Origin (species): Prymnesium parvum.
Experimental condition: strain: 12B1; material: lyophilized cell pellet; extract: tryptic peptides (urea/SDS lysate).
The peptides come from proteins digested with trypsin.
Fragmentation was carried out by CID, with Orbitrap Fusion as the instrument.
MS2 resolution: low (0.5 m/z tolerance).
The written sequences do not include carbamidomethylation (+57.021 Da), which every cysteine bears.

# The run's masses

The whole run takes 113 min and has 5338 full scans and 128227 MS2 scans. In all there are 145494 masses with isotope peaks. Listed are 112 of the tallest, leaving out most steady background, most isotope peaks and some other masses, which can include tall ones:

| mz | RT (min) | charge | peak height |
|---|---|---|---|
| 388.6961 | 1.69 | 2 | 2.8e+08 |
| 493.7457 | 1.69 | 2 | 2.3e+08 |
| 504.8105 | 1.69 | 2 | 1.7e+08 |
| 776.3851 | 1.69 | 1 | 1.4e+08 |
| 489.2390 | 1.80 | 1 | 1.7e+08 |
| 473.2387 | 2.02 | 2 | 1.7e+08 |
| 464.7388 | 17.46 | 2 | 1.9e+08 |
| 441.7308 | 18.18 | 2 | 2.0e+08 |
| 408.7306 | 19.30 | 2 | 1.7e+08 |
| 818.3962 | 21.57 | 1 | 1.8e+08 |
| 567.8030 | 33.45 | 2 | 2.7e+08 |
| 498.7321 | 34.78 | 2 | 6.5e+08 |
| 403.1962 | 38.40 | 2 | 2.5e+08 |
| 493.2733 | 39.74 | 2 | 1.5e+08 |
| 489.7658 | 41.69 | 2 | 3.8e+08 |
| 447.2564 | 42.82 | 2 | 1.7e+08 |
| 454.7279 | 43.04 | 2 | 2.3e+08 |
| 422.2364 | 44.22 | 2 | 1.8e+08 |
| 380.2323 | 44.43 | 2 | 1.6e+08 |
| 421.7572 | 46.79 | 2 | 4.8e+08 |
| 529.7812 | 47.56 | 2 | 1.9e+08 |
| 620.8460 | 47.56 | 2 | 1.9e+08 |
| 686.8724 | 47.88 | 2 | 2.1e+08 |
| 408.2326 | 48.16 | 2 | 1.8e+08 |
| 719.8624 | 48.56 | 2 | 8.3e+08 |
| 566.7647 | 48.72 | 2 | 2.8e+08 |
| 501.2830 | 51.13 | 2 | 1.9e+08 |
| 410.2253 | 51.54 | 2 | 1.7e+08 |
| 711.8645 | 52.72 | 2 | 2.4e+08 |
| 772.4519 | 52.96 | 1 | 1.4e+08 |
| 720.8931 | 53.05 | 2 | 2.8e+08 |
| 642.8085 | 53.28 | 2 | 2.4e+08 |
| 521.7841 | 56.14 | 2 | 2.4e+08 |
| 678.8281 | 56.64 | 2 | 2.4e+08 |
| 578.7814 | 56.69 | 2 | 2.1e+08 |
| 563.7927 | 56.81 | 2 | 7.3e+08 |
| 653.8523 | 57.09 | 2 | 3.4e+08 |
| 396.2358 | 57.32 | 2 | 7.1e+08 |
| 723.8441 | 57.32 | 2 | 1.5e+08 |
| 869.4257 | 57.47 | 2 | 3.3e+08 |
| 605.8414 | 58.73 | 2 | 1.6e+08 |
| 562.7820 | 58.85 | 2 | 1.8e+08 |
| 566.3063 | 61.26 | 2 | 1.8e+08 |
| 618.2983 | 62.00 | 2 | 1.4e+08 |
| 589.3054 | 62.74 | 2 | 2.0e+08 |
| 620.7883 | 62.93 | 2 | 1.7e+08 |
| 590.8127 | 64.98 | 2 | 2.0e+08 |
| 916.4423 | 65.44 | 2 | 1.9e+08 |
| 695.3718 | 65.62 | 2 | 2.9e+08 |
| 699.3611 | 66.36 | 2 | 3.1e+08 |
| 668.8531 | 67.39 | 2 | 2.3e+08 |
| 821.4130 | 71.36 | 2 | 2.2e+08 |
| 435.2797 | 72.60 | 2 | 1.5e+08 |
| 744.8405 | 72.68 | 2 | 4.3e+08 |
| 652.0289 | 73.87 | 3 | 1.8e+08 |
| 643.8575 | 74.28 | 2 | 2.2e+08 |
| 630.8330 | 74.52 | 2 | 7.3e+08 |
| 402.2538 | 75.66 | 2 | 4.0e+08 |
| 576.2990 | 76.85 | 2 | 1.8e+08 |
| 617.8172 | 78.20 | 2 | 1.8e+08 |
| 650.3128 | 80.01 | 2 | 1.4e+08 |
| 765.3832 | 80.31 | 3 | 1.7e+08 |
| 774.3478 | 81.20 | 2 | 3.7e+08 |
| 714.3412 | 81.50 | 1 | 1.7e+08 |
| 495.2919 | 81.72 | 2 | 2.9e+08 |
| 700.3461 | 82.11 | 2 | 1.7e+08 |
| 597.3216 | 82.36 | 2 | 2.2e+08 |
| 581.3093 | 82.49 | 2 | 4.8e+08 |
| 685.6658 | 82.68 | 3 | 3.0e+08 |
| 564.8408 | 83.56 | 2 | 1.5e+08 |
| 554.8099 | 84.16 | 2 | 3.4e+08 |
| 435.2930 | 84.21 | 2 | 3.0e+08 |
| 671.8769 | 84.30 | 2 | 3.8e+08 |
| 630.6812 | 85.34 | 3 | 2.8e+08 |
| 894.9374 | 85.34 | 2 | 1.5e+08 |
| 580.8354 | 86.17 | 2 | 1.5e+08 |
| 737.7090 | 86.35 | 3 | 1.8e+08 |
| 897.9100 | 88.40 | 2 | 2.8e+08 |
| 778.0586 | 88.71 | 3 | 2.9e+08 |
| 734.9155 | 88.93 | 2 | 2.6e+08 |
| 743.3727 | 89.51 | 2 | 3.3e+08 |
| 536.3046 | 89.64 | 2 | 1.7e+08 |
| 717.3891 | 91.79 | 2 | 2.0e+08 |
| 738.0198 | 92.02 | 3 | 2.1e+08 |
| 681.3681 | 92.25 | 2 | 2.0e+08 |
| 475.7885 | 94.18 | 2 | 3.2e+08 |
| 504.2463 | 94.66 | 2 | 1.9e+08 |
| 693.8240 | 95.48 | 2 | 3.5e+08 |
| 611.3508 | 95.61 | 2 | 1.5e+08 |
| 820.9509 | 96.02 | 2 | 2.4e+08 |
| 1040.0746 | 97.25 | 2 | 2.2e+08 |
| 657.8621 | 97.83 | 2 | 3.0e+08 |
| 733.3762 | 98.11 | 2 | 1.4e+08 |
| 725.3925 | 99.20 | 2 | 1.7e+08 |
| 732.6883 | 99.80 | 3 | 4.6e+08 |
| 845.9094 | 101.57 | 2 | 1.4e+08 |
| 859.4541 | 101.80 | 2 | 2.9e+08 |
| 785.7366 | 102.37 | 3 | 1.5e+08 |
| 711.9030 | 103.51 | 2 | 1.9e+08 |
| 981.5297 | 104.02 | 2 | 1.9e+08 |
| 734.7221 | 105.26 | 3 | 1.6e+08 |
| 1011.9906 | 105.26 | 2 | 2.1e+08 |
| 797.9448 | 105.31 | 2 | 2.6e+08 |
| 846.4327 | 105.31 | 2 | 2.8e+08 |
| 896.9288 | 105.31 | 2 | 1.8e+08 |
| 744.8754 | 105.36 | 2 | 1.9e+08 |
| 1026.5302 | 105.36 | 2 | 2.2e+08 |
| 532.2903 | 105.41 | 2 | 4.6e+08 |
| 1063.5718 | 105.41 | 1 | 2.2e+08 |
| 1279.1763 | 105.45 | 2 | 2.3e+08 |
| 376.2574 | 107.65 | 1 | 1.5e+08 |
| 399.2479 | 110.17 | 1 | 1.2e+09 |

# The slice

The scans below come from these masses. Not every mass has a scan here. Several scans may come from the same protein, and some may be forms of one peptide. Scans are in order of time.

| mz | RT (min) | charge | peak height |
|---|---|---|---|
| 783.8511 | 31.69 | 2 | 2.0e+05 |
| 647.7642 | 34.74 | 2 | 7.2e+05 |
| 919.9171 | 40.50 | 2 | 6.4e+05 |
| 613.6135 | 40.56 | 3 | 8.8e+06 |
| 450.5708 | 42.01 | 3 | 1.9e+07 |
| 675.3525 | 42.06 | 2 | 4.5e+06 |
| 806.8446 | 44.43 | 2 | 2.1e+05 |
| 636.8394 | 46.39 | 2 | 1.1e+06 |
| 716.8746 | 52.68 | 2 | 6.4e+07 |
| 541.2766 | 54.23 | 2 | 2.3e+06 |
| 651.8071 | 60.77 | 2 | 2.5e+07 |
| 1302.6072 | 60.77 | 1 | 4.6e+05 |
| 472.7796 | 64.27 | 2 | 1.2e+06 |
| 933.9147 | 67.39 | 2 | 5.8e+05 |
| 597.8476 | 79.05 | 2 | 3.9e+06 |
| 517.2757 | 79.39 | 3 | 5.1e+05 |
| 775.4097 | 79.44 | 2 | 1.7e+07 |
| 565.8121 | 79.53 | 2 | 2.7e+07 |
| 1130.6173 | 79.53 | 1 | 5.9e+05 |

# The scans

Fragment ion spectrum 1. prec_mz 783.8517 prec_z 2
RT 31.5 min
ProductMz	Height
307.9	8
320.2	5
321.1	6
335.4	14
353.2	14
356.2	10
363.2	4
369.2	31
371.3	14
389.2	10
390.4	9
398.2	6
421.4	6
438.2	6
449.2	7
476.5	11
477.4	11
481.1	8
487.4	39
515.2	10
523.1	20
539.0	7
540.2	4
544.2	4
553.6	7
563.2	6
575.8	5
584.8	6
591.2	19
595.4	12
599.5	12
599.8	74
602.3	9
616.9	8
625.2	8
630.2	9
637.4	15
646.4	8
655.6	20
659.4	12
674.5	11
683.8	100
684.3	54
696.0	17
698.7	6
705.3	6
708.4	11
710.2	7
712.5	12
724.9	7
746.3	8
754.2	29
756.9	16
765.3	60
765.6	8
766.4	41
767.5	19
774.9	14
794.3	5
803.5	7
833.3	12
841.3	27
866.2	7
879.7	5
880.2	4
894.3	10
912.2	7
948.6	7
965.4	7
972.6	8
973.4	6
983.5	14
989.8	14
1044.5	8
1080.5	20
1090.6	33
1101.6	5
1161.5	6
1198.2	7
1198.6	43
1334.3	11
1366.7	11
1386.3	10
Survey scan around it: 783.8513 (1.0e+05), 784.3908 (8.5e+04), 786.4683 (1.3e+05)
Interpreted peaks: 487.4 is y4, 655.6 is y6, 972.6 is y9, 1101.6 is y10, 1198.6 is y11, 599.8 is y11 2+, 1366.7 is y13, 683.8 is y13 2+, 369.2 is b4, 595.4 is b6, 1080.5 is b11, 637.4 is y6-H2O, 438.2 is a5, 774.9 is precursor-H2O 2+, 973.4 is y9 isotope
Sequence: EAPAPEDDSPAPTNR, probability 99%

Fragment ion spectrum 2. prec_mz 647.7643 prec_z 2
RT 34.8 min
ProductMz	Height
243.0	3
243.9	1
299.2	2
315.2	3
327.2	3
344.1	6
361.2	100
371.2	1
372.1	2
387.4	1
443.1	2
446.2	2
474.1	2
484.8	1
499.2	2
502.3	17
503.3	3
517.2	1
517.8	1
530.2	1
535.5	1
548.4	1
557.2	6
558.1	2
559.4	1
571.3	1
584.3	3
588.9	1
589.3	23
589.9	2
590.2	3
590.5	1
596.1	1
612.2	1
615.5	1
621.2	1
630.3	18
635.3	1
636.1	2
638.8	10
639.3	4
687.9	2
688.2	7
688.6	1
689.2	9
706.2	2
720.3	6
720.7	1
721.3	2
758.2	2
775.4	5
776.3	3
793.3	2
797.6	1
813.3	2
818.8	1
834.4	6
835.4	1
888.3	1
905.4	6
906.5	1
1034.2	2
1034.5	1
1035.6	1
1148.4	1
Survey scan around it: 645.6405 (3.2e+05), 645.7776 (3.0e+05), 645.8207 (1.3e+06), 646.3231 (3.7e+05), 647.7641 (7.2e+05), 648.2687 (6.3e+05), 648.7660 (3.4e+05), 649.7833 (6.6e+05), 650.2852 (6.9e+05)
Interpreted peaks: 502.3 is y4, 589.3 is y5, 720.3 is y6, 834.4 is y7, 905.4 is y8, 793.3 is b7, 243.0 is b2-H2O, 372.1 is b3-H2O, 443.1 is b4-H2O, 557.2 is b5-H2O, 688.2 is b6-H2O, 689.2 is b6-NH3, 775.4 is b7-H2O, 638.8 is precursor-H2O 2+, 503.3 is y4 isotope, 835.4 is y7 isotope, 906.5 is y8 isotope
Sequence: EMEANMSPEEK, probability 99%

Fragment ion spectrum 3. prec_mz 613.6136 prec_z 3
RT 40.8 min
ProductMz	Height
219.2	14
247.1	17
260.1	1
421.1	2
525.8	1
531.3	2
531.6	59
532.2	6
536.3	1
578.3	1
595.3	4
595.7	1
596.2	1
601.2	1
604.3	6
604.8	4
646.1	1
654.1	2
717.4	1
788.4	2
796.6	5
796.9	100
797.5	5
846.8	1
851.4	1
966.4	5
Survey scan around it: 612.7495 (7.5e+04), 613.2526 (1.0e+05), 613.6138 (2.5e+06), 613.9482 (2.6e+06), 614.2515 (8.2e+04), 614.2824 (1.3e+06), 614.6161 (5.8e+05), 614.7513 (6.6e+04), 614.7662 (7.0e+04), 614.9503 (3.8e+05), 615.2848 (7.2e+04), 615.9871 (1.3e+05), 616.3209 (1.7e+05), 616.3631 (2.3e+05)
Interpreted peaks: 532.2 is y4, 717.4 is y6, 796.9 is y13 2+, 531.6 is y13 3+, 247.1 is b2, 219.2 is a2
Sequence: FVPNEKYDEANPQCK, probability 90%

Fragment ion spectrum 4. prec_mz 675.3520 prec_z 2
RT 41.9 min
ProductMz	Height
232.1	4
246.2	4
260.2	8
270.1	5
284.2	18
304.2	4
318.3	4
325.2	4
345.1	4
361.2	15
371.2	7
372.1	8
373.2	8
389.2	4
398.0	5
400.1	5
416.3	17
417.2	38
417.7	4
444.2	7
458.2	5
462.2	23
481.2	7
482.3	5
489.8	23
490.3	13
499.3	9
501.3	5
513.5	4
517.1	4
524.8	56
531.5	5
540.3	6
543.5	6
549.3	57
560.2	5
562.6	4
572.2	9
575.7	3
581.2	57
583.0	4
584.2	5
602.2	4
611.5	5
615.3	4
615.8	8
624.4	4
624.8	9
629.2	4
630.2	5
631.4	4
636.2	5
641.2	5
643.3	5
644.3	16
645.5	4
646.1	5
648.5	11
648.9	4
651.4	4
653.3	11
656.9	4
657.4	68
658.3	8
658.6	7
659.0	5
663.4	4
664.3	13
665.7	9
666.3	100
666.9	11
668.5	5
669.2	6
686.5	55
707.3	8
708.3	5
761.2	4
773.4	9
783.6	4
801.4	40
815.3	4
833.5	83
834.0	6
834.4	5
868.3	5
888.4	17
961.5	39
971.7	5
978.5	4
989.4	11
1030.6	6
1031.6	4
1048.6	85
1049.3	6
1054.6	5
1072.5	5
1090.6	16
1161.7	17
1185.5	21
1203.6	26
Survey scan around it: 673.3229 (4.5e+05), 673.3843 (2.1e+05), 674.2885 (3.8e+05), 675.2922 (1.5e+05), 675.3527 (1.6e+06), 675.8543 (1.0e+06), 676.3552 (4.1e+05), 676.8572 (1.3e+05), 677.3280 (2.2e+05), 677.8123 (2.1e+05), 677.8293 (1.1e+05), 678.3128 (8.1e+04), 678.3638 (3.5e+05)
Interpreted peaks: 260.2 is y2, 361.2 is y3, 462.2 is y4, 549.3 is y5, 686.5 is y6, 833.5 is y7, 417.2 is y7 2+, 961.5 is y8, 1048.6 is y9, 524.8 is y9 2+, 1161.7 is y10, 581.2 is y10 2+, 624.8 is y11 2+, 389.2 is b4, 664.3 is b6, 801.4 is b7, 888.4 is b8, 989.4 is b9, 1090.6 is b10, 1203.6 is b11, 668.5 is y6-H2O, 1030.6 is y9-H2O, 284.2 is b3-H2O, 371.2 is b4-H2O, 499.3 is b5-H2O, 1072.5 is b10-H2O, 1185.5 is b11-H2O, 773.4 is a7, 666.3 is precursor-H2O 2+
Sequence: TSISQFHSTTIK, probability 99%

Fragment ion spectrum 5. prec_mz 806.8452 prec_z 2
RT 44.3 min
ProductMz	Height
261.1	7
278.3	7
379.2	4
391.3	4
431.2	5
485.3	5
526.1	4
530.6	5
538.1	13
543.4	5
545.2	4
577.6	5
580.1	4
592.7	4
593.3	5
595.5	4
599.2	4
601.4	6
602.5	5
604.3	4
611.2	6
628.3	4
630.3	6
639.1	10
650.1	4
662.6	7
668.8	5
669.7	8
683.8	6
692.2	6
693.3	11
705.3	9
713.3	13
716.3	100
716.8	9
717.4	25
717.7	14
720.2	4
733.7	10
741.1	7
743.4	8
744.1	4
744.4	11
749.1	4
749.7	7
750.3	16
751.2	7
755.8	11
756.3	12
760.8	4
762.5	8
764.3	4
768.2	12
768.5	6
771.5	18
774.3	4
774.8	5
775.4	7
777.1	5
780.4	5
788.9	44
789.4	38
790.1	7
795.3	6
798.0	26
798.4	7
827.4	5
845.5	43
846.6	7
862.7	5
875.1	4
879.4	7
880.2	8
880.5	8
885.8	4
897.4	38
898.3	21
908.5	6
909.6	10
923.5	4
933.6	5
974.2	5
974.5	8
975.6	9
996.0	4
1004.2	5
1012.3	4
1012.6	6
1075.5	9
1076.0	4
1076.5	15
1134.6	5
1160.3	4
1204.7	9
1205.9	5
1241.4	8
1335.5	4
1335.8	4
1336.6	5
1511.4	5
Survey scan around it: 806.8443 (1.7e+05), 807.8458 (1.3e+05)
Interpreted peaks: 716.3 is y7, 845.5 is y8, 974.5 is y9, 1075.5 is y10, 1204.7 is y11, 1335.5 is y12, 278.3 is b2, 538.1 is b4, 639.1 is b5, 768.2 is b6, 897.4 is b7, 601.4 is y6-H2O, 827.4 is y8-H2O, 261.1 is b2-NH3, 391.3 is b3-H2O, 750.3 is b6-H2O, 879.4 is b7-H2O, 880.2 is b7-NH3, 1134.6 is b10-H2O, 611.2 is a5, 798.0 is precursor-H2O 2+, 846.6 is y8 isotope, 898.3 is b7 isotope
Sequence: NYMETEEPSASQAR, probability 99%

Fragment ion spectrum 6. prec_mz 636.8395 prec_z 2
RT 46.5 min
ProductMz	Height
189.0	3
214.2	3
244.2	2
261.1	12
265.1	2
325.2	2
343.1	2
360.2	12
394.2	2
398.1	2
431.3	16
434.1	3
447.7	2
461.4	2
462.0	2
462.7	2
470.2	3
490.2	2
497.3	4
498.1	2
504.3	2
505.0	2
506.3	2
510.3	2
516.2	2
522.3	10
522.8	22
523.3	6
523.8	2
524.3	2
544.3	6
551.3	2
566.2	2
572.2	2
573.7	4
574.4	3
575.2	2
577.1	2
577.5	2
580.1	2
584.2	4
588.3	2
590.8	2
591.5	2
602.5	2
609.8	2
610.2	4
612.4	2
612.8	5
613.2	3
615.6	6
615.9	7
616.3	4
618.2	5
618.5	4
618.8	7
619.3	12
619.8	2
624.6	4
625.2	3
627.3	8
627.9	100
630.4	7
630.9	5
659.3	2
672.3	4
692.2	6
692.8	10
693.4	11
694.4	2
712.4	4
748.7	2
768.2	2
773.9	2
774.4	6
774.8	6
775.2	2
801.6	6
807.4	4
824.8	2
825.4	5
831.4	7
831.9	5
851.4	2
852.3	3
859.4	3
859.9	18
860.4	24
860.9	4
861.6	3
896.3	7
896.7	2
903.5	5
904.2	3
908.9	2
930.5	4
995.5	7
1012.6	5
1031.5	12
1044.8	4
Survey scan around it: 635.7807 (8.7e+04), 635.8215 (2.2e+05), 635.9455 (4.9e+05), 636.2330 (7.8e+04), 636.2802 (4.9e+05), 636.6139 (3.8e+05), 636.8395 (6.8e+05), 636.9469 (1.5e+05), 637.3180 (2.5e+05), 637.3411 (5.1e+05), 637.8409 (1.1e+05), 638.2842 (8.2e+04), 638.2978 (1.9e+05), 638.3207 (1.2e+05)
Interpreted peaks: 261.1 is y2, 360.2 is y3, 431.3 is y4, 544.3 is y5, 672.3 is y6, 930.5 is y8, 1031.5 is y9, 1012.6 is b9, 325.2 is b3-H2O, 584.2 is b5-NH3, 825.4 is b7-NH3, 995.5 is b9-NH3, 214.2 is a2, 627.9 is precursor-H2O 2+
Sequence: QLTEEQIAVNK, probability 99%

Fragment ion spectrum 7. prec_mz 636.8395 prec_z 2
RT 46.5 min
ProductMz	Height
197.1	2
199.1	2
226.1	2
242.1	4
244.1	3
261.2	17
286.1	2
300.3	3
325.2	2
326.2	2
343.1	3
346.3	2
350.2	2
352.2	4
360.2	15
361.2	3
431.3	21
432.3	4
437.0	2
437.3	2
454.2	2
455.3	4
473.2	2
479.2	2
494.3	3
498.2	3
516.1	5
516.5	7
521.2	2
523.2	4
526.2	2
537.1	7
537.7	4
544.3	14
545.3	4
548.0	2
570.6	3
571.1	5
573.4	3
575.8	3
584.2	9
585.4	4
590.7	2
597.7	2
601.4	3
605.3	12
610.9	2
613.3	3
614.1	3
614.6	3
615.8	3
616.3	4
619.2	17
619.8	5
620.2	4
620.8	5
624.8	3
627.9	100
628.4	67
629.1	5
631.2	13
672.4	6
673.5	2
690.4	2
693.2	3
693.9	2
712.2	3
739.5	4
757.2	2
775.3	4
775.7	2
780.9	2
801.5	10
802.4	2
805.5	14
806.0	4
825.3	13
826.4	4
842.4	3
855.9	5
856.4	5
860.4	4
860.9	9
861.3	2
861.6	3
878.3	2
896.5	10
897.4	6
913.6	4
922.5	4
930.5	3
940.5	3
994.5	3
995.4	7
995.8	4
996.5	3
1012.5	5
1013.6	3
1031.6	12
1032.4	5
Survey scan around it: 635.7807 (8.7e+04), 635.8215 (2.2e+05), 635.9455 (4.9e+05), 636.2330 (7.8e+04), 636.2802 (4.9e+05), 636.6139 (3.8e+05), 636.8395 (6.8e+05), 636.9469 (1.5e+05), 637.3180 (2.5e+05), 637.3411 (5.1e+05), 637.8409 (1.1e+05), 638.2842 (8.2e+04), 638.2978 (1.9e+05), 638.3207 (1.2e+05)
The same precursor as scan 6 and at about the same time. The peaks in common include that scan's b9, y2, y3, y4, y5, y6, y8 and y9.
Interpreted peaks: 261.2 is y2, 360.2 is y3, 431.3 is y4, 544.3 is y5, 672.4 is y6, 801.5 is y7, 930.5 is y8, 1031.6 is y9, 242.1 is b2, 842.4 is b7, 1012.5 is b9, 325.2 is b3-H2O, 326.2 is b3-NH3, 454.2 is b4-H2O, 455.3 is b4-NH3, 584.2 is b5-NH3, 825.3 is b7-NH3, 896.5 is b8-NH3, 994.5 is b9-H2O, 627.9 is precursor-H2O 2+, 361.2 is y3 isotope, 432.3 is y4 isotope, 545.3 is y5 isotope, 585.4 is b5-NH3 isotope, 673.5 is y6 isotope, 802.4 is y7 isotope, 826.4 is b7-NH3 isotope, 897.4 is b8-NH3 isotope, 1032.4 is y9 isotope
Sequence: QLTEEQIAVNK, probability 99%

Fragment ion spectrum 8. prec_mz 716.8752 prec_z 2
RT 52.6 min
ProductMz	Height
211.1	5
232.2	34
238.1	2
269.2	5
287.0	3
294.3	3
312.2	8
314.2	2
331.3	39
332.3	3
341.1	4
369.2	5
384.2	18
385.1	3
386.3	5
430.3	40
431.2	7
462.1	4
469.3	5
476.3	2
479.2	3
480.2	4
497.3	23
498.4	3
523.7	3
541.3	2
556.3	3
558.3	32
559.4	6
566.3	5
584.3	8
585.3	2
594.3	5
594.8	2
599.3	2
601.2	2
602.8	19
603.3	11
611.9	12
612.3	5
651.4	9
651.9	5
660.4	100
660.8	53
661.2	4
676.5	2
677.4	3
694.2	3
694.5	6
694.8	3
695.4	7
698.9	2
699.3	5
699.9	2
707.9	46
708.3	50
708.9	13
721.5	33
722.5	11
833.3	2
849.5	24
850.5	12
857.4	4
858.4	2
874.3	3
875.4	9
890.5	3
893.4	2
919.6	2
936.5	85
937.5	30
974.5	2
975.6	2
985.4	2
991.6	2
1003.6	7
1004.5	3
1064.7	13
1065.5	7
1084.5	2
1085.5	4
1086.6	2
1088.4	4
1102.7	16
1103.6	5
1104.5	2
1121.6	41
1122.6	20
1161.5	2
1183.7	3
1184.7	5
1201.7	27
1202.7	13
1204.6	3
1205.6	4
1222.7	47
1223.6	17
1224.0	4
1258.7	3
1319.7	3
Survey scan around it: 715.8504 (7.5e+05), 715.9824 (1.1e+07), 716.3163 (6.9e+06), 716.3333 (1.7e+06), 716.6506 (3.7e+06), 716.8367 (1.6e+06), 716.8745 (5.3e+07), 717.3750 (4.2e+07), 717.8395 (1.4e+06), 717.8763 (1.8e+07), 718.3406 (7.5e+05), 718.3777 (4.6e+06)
Interpreted peaks: 232.2 is y2, 331.3 is y3, 430.3 is y4, 558.3 is y5, 721.5 is y6, 849.5 is y7, 936.5 is y8, 1064.7 is y9, 1121.6 is y10, 1222.7 is y11, 611.9 is y11 2+, 1319.7 is y12, 660.4 is y12 2+, 211.1 is b2, 312.2 is b3, 369.2 is b4, 497.3 is b5, 875.4 is b8, 1003.6 is b9, 1102.7 is b10, 1201.7 is b11, 1258.7 is b12, 314.2 is y3-NH3, 1204.6 is y11-H2O, 602.8 is y11-H2O 2+, 651.4 is y12-H2O 2+, 294.3 is b3-H2O, 566.3 is b6-H2O, 694.5 is b7-H2O, 695.4 is b7-NH3, 857.4 is b8-H2O, 1084.5 is b10-H2O, 1085.5 is b10-NH3, 1183.7 is b11-H2O, 1184.7 is b11-NH3, 469.3 is a5, 708.3 is precursor-H2O 2+, 431.2 is y4 isotope, 498.4 is b5 isotope, 559.4 is y5 isotope, 722.5 is y6 isotope, 850.5 is y7 isotope, 937.5 is y8 isotope, 1004.5 is b9 isotope, 1065.5 is y9 isotope, 1086.6 is b10-NH3 isotope, 1122.6 is y10 isotope, 1202.7 is b11 isotope, 1223.6 is y11 isotope
Sequence: LPTGQSQYQVVGR, probability 99%

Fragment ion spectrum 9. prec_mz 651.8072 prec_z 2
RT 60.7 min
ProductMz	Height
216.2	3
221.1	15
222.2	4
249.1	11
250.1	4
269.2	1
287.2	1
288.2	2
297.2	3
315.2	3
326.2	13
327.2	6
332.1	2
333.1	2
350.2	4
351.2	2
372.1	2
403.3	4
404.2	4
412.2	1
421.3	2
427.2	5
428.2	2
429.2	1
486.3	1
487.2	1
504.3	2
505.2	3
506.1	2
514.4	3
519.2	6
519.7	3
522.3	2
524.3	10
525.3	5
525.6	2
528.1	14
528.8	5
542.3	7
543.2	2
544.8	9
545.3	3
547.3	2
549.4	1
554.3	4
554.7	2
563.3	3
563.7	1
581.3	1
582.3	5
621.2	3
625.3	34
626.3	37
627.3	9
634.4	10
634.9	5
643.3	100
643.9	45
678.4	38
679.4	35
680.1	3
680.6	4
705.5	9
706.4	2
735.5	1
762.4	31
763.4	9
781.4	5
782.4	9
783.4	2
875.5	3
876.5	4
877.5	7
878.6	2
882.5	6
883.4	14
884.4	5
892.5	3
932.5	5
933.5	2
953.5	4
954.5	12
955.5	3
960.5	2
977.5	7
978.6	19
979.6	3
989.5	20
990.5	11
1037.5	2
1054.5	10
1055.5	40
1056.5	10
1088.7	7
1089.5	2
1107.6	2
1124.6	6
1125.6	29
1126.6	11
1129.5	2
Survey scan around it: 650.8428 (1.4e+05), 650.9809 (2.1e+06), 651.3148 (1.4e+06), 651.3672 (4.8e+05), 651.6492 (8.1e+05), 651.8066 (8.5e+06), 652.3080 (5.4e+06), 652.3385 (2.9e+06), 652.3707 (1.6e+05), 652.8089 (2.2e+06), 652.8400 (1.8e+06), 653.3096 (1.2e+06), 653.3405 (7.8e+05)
Interpreted peaks: 326.2 is y2, 427.2 is y3, 528.1 is y4, 625.3 is y5, 781.4 is y6, 882.5 is y7, 953.5 is y8, 1054.5 is y9, 249.1 is b2, 350.2 is b3, 522.3 is b5, 678.4 is b6, 876.5 is b8, 977.5 is b9, 1124.6 is b10, 332.1 is b3-H2O, 403.3 is b4-H2O, 504.3 is b5-H2O, 221.1 is a2
Sequence: TFTATRPTTFC, probability 99%

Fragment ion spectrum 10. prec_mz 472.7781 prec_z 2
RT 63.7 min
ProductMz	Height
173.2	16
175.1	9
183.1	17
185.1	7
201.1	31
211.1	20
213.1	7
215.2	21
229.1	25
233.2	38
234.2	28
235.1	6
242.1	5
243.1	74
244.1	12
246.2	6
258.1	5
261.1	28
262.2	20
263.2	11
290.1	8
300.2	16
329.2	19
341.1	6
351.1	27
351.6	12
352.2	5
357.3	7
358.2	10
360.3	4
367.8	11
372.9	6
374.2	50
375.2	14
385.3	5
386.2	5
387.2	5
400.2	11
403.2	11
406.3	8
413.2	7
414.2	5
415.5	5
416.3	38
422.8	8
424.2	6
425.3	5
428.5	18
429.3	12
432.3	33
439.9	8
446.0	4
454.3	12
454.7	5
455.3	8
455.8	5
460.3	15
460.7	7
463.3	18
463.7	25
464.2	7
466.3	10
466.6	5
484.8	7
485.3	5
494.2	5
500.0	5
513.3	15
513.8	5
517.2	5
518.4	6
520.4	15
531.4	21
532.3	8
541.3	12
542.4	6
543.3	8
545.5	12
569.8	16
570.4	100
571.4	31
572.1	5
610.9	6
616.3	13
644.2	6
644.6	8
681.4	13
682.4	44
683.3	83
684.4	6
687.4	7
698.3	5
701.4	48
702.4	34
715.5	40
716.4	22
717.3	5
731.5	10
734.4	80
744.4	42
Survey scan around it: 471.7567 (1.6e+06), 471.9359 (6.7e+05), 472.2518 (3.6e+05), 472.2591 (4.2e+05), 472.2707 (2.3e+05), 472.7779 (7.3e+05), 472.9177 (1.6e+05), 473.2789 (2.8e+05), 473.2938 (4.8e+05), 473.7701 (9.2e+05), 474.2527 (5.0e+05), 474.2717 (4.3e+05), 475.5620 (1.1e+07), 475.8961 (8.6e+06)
Interpreted peaks: 175.1 is y1, 262.2 is y2, 375.2 is y3, 432.3 is y4, 545.5 is y5, 616.3 is y6, 687.4 is y7, 744.4 is y8, 201.1 is b2, 258.1 is b3, 329.2 is b4, 400.2 is b5, 513.3 is b6, 570.4 is b7, 683.3 is b8, 358.2 is y3-NH3, 183.1 is b2-H2O, 173.2 is a2, 485.3 is a6, 463.7 is precursor-H2O 2+, 571.4 is b7 isotope, 684.4 is b8 isotope
Sequence: SLGAAIGLSR, probability 99%

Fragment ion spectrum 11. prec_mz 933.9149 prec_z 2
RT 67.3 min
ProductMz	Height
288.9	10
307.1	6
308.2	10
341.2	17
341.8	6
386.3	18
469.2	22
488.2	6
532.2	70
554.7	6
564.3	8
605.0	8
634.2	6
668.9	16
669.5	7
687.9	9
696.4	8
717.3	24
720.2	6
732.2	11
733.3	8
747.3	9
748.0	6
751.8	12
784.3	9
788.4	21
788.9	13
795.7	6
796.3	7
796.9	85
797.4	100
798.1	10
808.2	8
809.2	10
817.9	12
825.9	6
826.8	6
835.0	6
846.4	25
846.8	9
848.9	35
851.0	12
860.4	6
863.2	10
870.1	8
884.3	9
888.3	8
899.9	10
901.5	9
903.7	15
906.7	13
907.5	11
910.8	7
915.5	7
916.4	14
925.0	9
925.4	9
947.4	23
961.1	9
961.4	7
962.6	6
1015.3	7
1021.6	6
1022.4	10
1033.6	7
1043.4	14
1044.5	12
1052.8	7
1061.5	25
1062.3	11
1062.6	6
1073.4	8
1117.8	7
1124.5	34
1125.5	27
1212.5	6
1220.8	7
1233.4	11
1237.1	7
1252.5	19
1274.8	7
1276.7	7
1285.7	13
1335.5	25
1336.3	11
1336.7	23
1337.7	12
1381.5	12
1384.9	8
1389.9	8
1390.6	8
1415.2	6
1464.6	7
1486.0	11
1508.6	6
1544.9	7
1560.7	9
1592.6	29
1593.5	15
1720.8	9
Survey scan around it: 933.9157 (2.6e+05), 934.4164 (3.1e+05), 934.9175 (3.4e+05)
Against scan 3, the neutral mass is about 28.00 Da heavier. The peaks in common include that scan's y4, y6 and y13 2+.
Interpreted peaks: 307.1 is y2, 532.2 is y4, 717.3 is y6, 961.4 is y8, 1124.5 is y9, 1252.5 is y10, 1381.5 is y11, 1592.6 is y13, 797.4 is y13 2+, 1335.5 is b11, 1560.7 is b13, 1720.8 is b14, 469.2 is b4-NH3, 888.3 is b7-H2O, 846.4 is y7 or y14 2+, 925.0 is precursor-H2O 2+, 1125.5 is y9 isotope, 1593.5 is y13 isotope
Sequence: (+27.99)-FVPNEKYDEANPQCK, probability 65%; alternatively something else, probability 35%

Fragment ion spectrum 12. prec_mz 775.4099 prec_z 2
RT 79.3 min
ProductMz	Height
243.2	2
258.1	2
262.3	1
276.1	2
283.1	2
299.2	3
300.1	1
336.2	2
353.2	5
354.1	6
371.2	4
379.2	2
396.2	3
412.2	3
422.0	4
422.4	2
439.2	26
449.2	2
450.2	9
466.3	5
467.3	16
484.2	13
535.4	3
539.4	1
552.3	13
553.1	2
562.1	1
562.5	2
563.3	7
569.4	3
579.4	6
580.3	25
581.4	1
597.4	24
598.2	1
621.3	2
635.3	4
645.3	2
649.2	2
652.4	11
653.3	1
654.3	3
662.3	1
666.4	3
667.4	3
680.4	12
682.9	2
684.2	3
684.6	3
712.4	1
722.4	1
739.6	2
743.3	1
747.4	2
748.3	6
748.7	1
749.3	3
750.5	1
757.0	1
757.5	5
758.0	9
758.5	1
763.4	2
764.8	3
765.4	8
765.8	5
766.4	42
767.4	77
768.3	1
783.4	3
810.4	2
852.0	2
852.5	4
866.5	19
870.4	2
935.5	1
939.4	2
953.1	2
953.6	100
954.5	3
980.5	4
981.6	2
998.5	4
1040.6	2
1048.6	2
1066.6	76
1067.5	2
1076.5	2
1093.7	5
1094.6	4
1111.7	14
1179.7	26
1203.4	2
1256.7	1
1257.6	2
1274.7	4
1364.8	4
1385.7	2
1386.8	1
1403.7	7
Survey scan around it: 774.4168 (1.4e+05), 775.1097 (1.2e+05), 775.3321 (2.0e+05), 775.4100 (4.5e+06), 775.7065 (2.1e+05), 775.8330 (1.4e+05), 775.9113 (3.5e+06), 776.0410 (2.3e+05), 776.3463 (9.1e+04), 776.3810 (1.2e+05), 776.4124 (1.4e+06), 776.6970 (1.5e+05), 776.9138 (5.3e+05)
Interpreted peaks: 276.1 is y2, 439.2 is y3, 552.3 is y4, 680.4 is y5, 767.4 is y6, 866.5 is y7, 953.6 is y8, 1066.6 is y9, 1179.7 is y10, 1364.8 is y12, 682.9 is y12 2+, 371.2 is b4, 484.2 is b5, 597.4 is b6, 684.2 is b7, 783.4 is b8, 870.4 is b9, 998.5 is b10, 1111.7 is b11, 1274.7 is b12, 1403.7 is b13, 353.2 is b4-H2O, 354.1 is b4-NH3, 466.3 is b5-H2O, 467.3 is b5-NH3, 579.4 is b6-H2O, 580.3 is b6-NH3, 666.4 is b7-H2O, 765.4 is b8-H2O, 852.5 is b9-H2O, 980.5 is b10-H2O, 1093.7 is b11-H2O, 569.4 is a6, 766.4 is precursor-H2O 2+, 581.4 is b6-NH3 isotope, 598.2 is b6 isotope, 768.3 is y6 isotope, 954.5 is y8 isotope, 1067.5 is y9 isotope
Sequence: ANGQIISVSQIYEK, probability 99%

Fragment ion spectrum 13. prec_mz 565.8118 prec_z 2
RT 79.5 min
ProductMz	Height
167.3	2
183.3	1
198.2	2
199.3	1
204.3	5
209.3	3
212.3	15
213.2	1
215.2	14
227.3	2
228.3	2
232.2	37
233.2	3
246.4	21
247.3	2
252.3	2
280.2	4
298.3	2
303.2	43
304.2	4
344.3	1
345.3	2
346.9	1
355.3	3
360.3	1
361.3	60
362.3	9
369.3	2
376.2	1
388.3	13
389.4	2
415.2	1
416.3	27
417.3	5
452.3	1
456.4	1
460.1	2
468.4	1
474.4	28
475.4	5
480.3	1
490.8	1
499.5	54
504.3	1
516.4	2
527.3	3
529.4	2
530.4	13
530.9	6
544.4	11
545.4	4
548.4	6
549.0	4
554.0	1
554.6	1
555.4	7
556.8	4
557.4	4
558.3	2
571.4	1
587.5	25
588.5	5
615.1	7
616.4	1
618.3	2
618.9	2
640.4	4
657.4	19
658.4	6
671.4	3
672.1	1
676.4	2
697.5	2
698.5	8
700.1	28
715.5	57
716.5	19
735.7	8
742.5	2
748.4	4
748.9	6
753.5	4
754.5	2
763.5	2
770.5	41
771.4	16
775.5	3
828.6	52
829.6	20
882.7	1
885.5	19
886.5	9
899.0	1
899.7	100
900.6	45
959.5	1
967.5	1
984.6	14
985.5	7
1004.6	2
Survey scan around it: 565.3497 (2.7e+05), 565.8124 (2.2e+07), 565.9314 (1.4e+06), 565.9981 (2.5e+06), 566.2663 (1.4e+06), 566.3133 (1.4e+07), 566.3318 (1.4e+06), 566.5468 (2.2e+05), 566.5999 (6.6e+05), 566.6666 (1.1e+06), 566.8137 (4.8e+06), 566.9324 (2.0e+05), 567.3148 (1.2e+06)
Interpreted peaks: 246.4 is y2, 361.3 is y3, 474.4 is y4, 587.5 is y5, 715.5 is y6, 828.6 is y7, 899.7 is y8, 530.4 is y9 2+, 232.2 is b2, 303.2 is b3, 416.3 is b4, 544.4 is b5, 657.4 is b6, 770.5 is b7, 885.5 is b8, 984.6 is b9, 697.5 is y6-H2O, 698.5 is y6-NH3, 527.3 is b5-NH3, 640.4 is b6-NH3, 753.5 is b7-NH3, 204.3 is a2, 388.3 is a4, 362.3 is y3 isotope, 417.3 is b4 isotope, 475.4 is y4 isotope, 545.4 is b5 isotope, 588.5 is y5 isotope, 658.4 is b6 isotope, 716.5 is y6 isotope, 754.5 is b7-NH3 isotope, 771.4 is b7 isotope, 829.6 is y7 isotope, 886.5 is b8 isotope, 900.6 is y8 isotope, 985.5 is b9 isotope
Sequence: ACAIQILDVK, probability 99%

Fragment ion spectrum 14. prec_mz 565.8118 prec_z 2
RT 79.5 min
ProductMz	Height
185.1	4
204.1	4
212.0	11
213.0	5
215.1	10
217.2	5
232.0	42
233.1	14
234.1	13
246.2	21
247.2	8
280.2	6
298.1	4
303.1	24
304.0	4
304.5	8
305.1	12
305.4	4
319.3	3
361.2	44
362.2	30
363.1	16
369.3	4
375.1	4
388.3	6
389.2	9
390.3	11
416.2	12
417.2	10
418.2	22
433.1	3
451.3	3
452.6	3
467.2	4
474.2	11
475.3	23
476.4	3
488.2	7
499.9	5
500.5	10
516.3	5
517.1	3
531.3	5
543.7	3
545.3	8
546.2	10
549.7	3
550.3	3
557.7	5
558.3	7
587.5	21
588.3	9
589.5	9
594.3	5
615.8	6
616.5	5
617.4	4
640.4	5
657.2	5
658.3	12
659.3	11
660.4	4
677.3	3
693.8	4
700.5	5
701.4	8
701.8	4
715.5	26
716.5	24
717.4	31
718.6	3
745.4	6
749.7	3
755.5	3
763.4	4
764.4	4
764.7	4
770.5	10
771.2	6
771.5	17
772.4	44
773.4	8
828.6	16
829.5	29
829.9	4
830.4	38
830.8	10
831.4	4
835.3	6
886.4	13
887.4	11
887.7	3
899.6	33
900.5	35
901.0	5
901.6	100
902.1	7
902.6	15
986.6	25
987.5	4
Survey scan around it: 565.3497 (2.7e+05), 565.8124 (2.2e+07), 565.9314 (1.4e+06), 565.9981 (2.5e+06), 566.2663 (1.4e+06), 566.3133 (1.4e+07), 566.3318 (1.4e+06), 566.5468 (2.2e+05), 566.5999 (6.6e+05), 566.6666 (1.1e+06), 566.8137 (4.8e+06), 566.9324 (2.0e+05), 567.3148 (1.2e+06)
Same precursor as scan 13 and at about the same time. The peaks in common include scan 13's b7, y2, y3, y4, y5, y6, y7 and y8.
Interpreted peaks: 246.2 is y2, 361.2 is y3, 474.2 is y4, 587.5 is y5, 715.5 is y6, 828.6 is y7, 899.6 is y8, 232.0 is b2, 303.1 is b3, 416.2 is b4, 770.5 is b7, 640.4 is b6-NH3, 204.1 is a2, 388.3 is a4, 516.3 is a5, 588.3 is y5 isotope
Sequence: ACAIQILDVK, probability 99%

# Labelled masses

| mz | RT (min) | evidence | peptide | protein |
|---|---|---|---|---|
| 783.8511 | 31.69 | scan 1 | EAPAPEDDSPAPTNR | KIF-binding protein (A0AB34JDP7) |
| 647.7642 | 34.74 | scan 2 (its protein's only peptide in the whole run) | EMEANMSPEEK | Uncharacterized protein (A0AB34J367) (rests on one peptide) |
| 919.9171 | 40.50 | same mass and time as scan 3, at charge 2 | FVPNEKYDEANPQCK | 60S ribosomal protein L18a (A0AB34JCL2) |
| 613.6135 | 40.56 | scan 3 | FVPNEKYDEANPQCK | 60S ribosomal protein L18a (A0AB34JCL2) |
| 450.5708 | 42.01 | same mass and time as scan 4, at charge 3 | TSISQFHSTTIK | 60S ribosomal protein L18a (A0AB34JCL2) |
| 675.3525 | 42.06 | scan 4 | TSISQFHSTTIK | 60S ribosomal protein L18a (A0AB34JCL2) |
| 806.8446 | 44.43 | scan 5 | NYMETEEPSASQAR | KIF-binding protein (A0AB34JDP7) |
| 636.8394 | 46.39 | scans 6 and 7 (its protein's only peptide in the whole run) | QLTEEQIAVNK | Carbonic anhydrase (A0AB34K6G2) (rests on one peptide) |
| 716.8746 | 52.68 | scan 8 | LPTGQSQYQVVGR | 60S ribosomal protein L18a (A0AB34JCL2) |
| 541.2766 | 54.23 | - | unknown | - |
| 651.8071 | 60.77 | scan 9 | TFTATRPTTFC | 60S ribosomal protein L18a (A0AB34JCL2) |
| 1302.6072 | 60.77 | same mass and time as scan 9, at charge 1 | TFTATRPTTFC | 60S ribosomal protein L18a (A0AB34JCL2) |
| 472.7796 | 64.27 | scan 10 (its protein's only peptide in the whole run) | SLGAAIGLSR | PH domain-containing protein (A0AB34JEP2) (rests on one peptide) |
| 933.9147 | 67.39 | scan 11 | (+27.99)-FVPNEKYDEANPQCK (uncertain) | 60S ribosomal protein L18a (A0AB34JCL2), if the peptide is right |
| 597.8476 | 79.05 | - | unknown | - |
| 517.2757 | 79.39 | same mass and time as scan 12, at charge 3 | ANGQIISVSQIYEK | 60S ribosomal protein L18a (A0AB34JCL2) |
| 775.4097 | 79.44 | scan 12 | ANGQIISVSQIYEK | 60S ribosomal protein L18a (A0AB34JCL2) |
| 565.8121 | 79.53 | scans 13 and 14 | ACAIQILDVK | 60S ribosomal protein L18a (A0AB34JCL2) |
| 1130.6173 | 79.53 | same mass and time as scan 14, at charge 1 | ACAIQILDVK | 60S ribosomal protein L18a (A0AB34JCL2) |

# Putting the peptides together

- Scans 1 and 5: 2 peptides of KIF-binding protein (AB1Y20_023336, A0AB34JDP7). These scans cover residues 105-118 and 289-303 of its 651 residues.
- Scans 3, 4, 8, 9, 12, 13 and 14: 6 peptides of 60S ribosomal protein L18a (AB1Y20_003083, A0AB34JCL2). These scans cover residues 16-43, 74-87, 138-147, 157-168 and 185-195 of its 195 residues. Scan 11 may belong here too.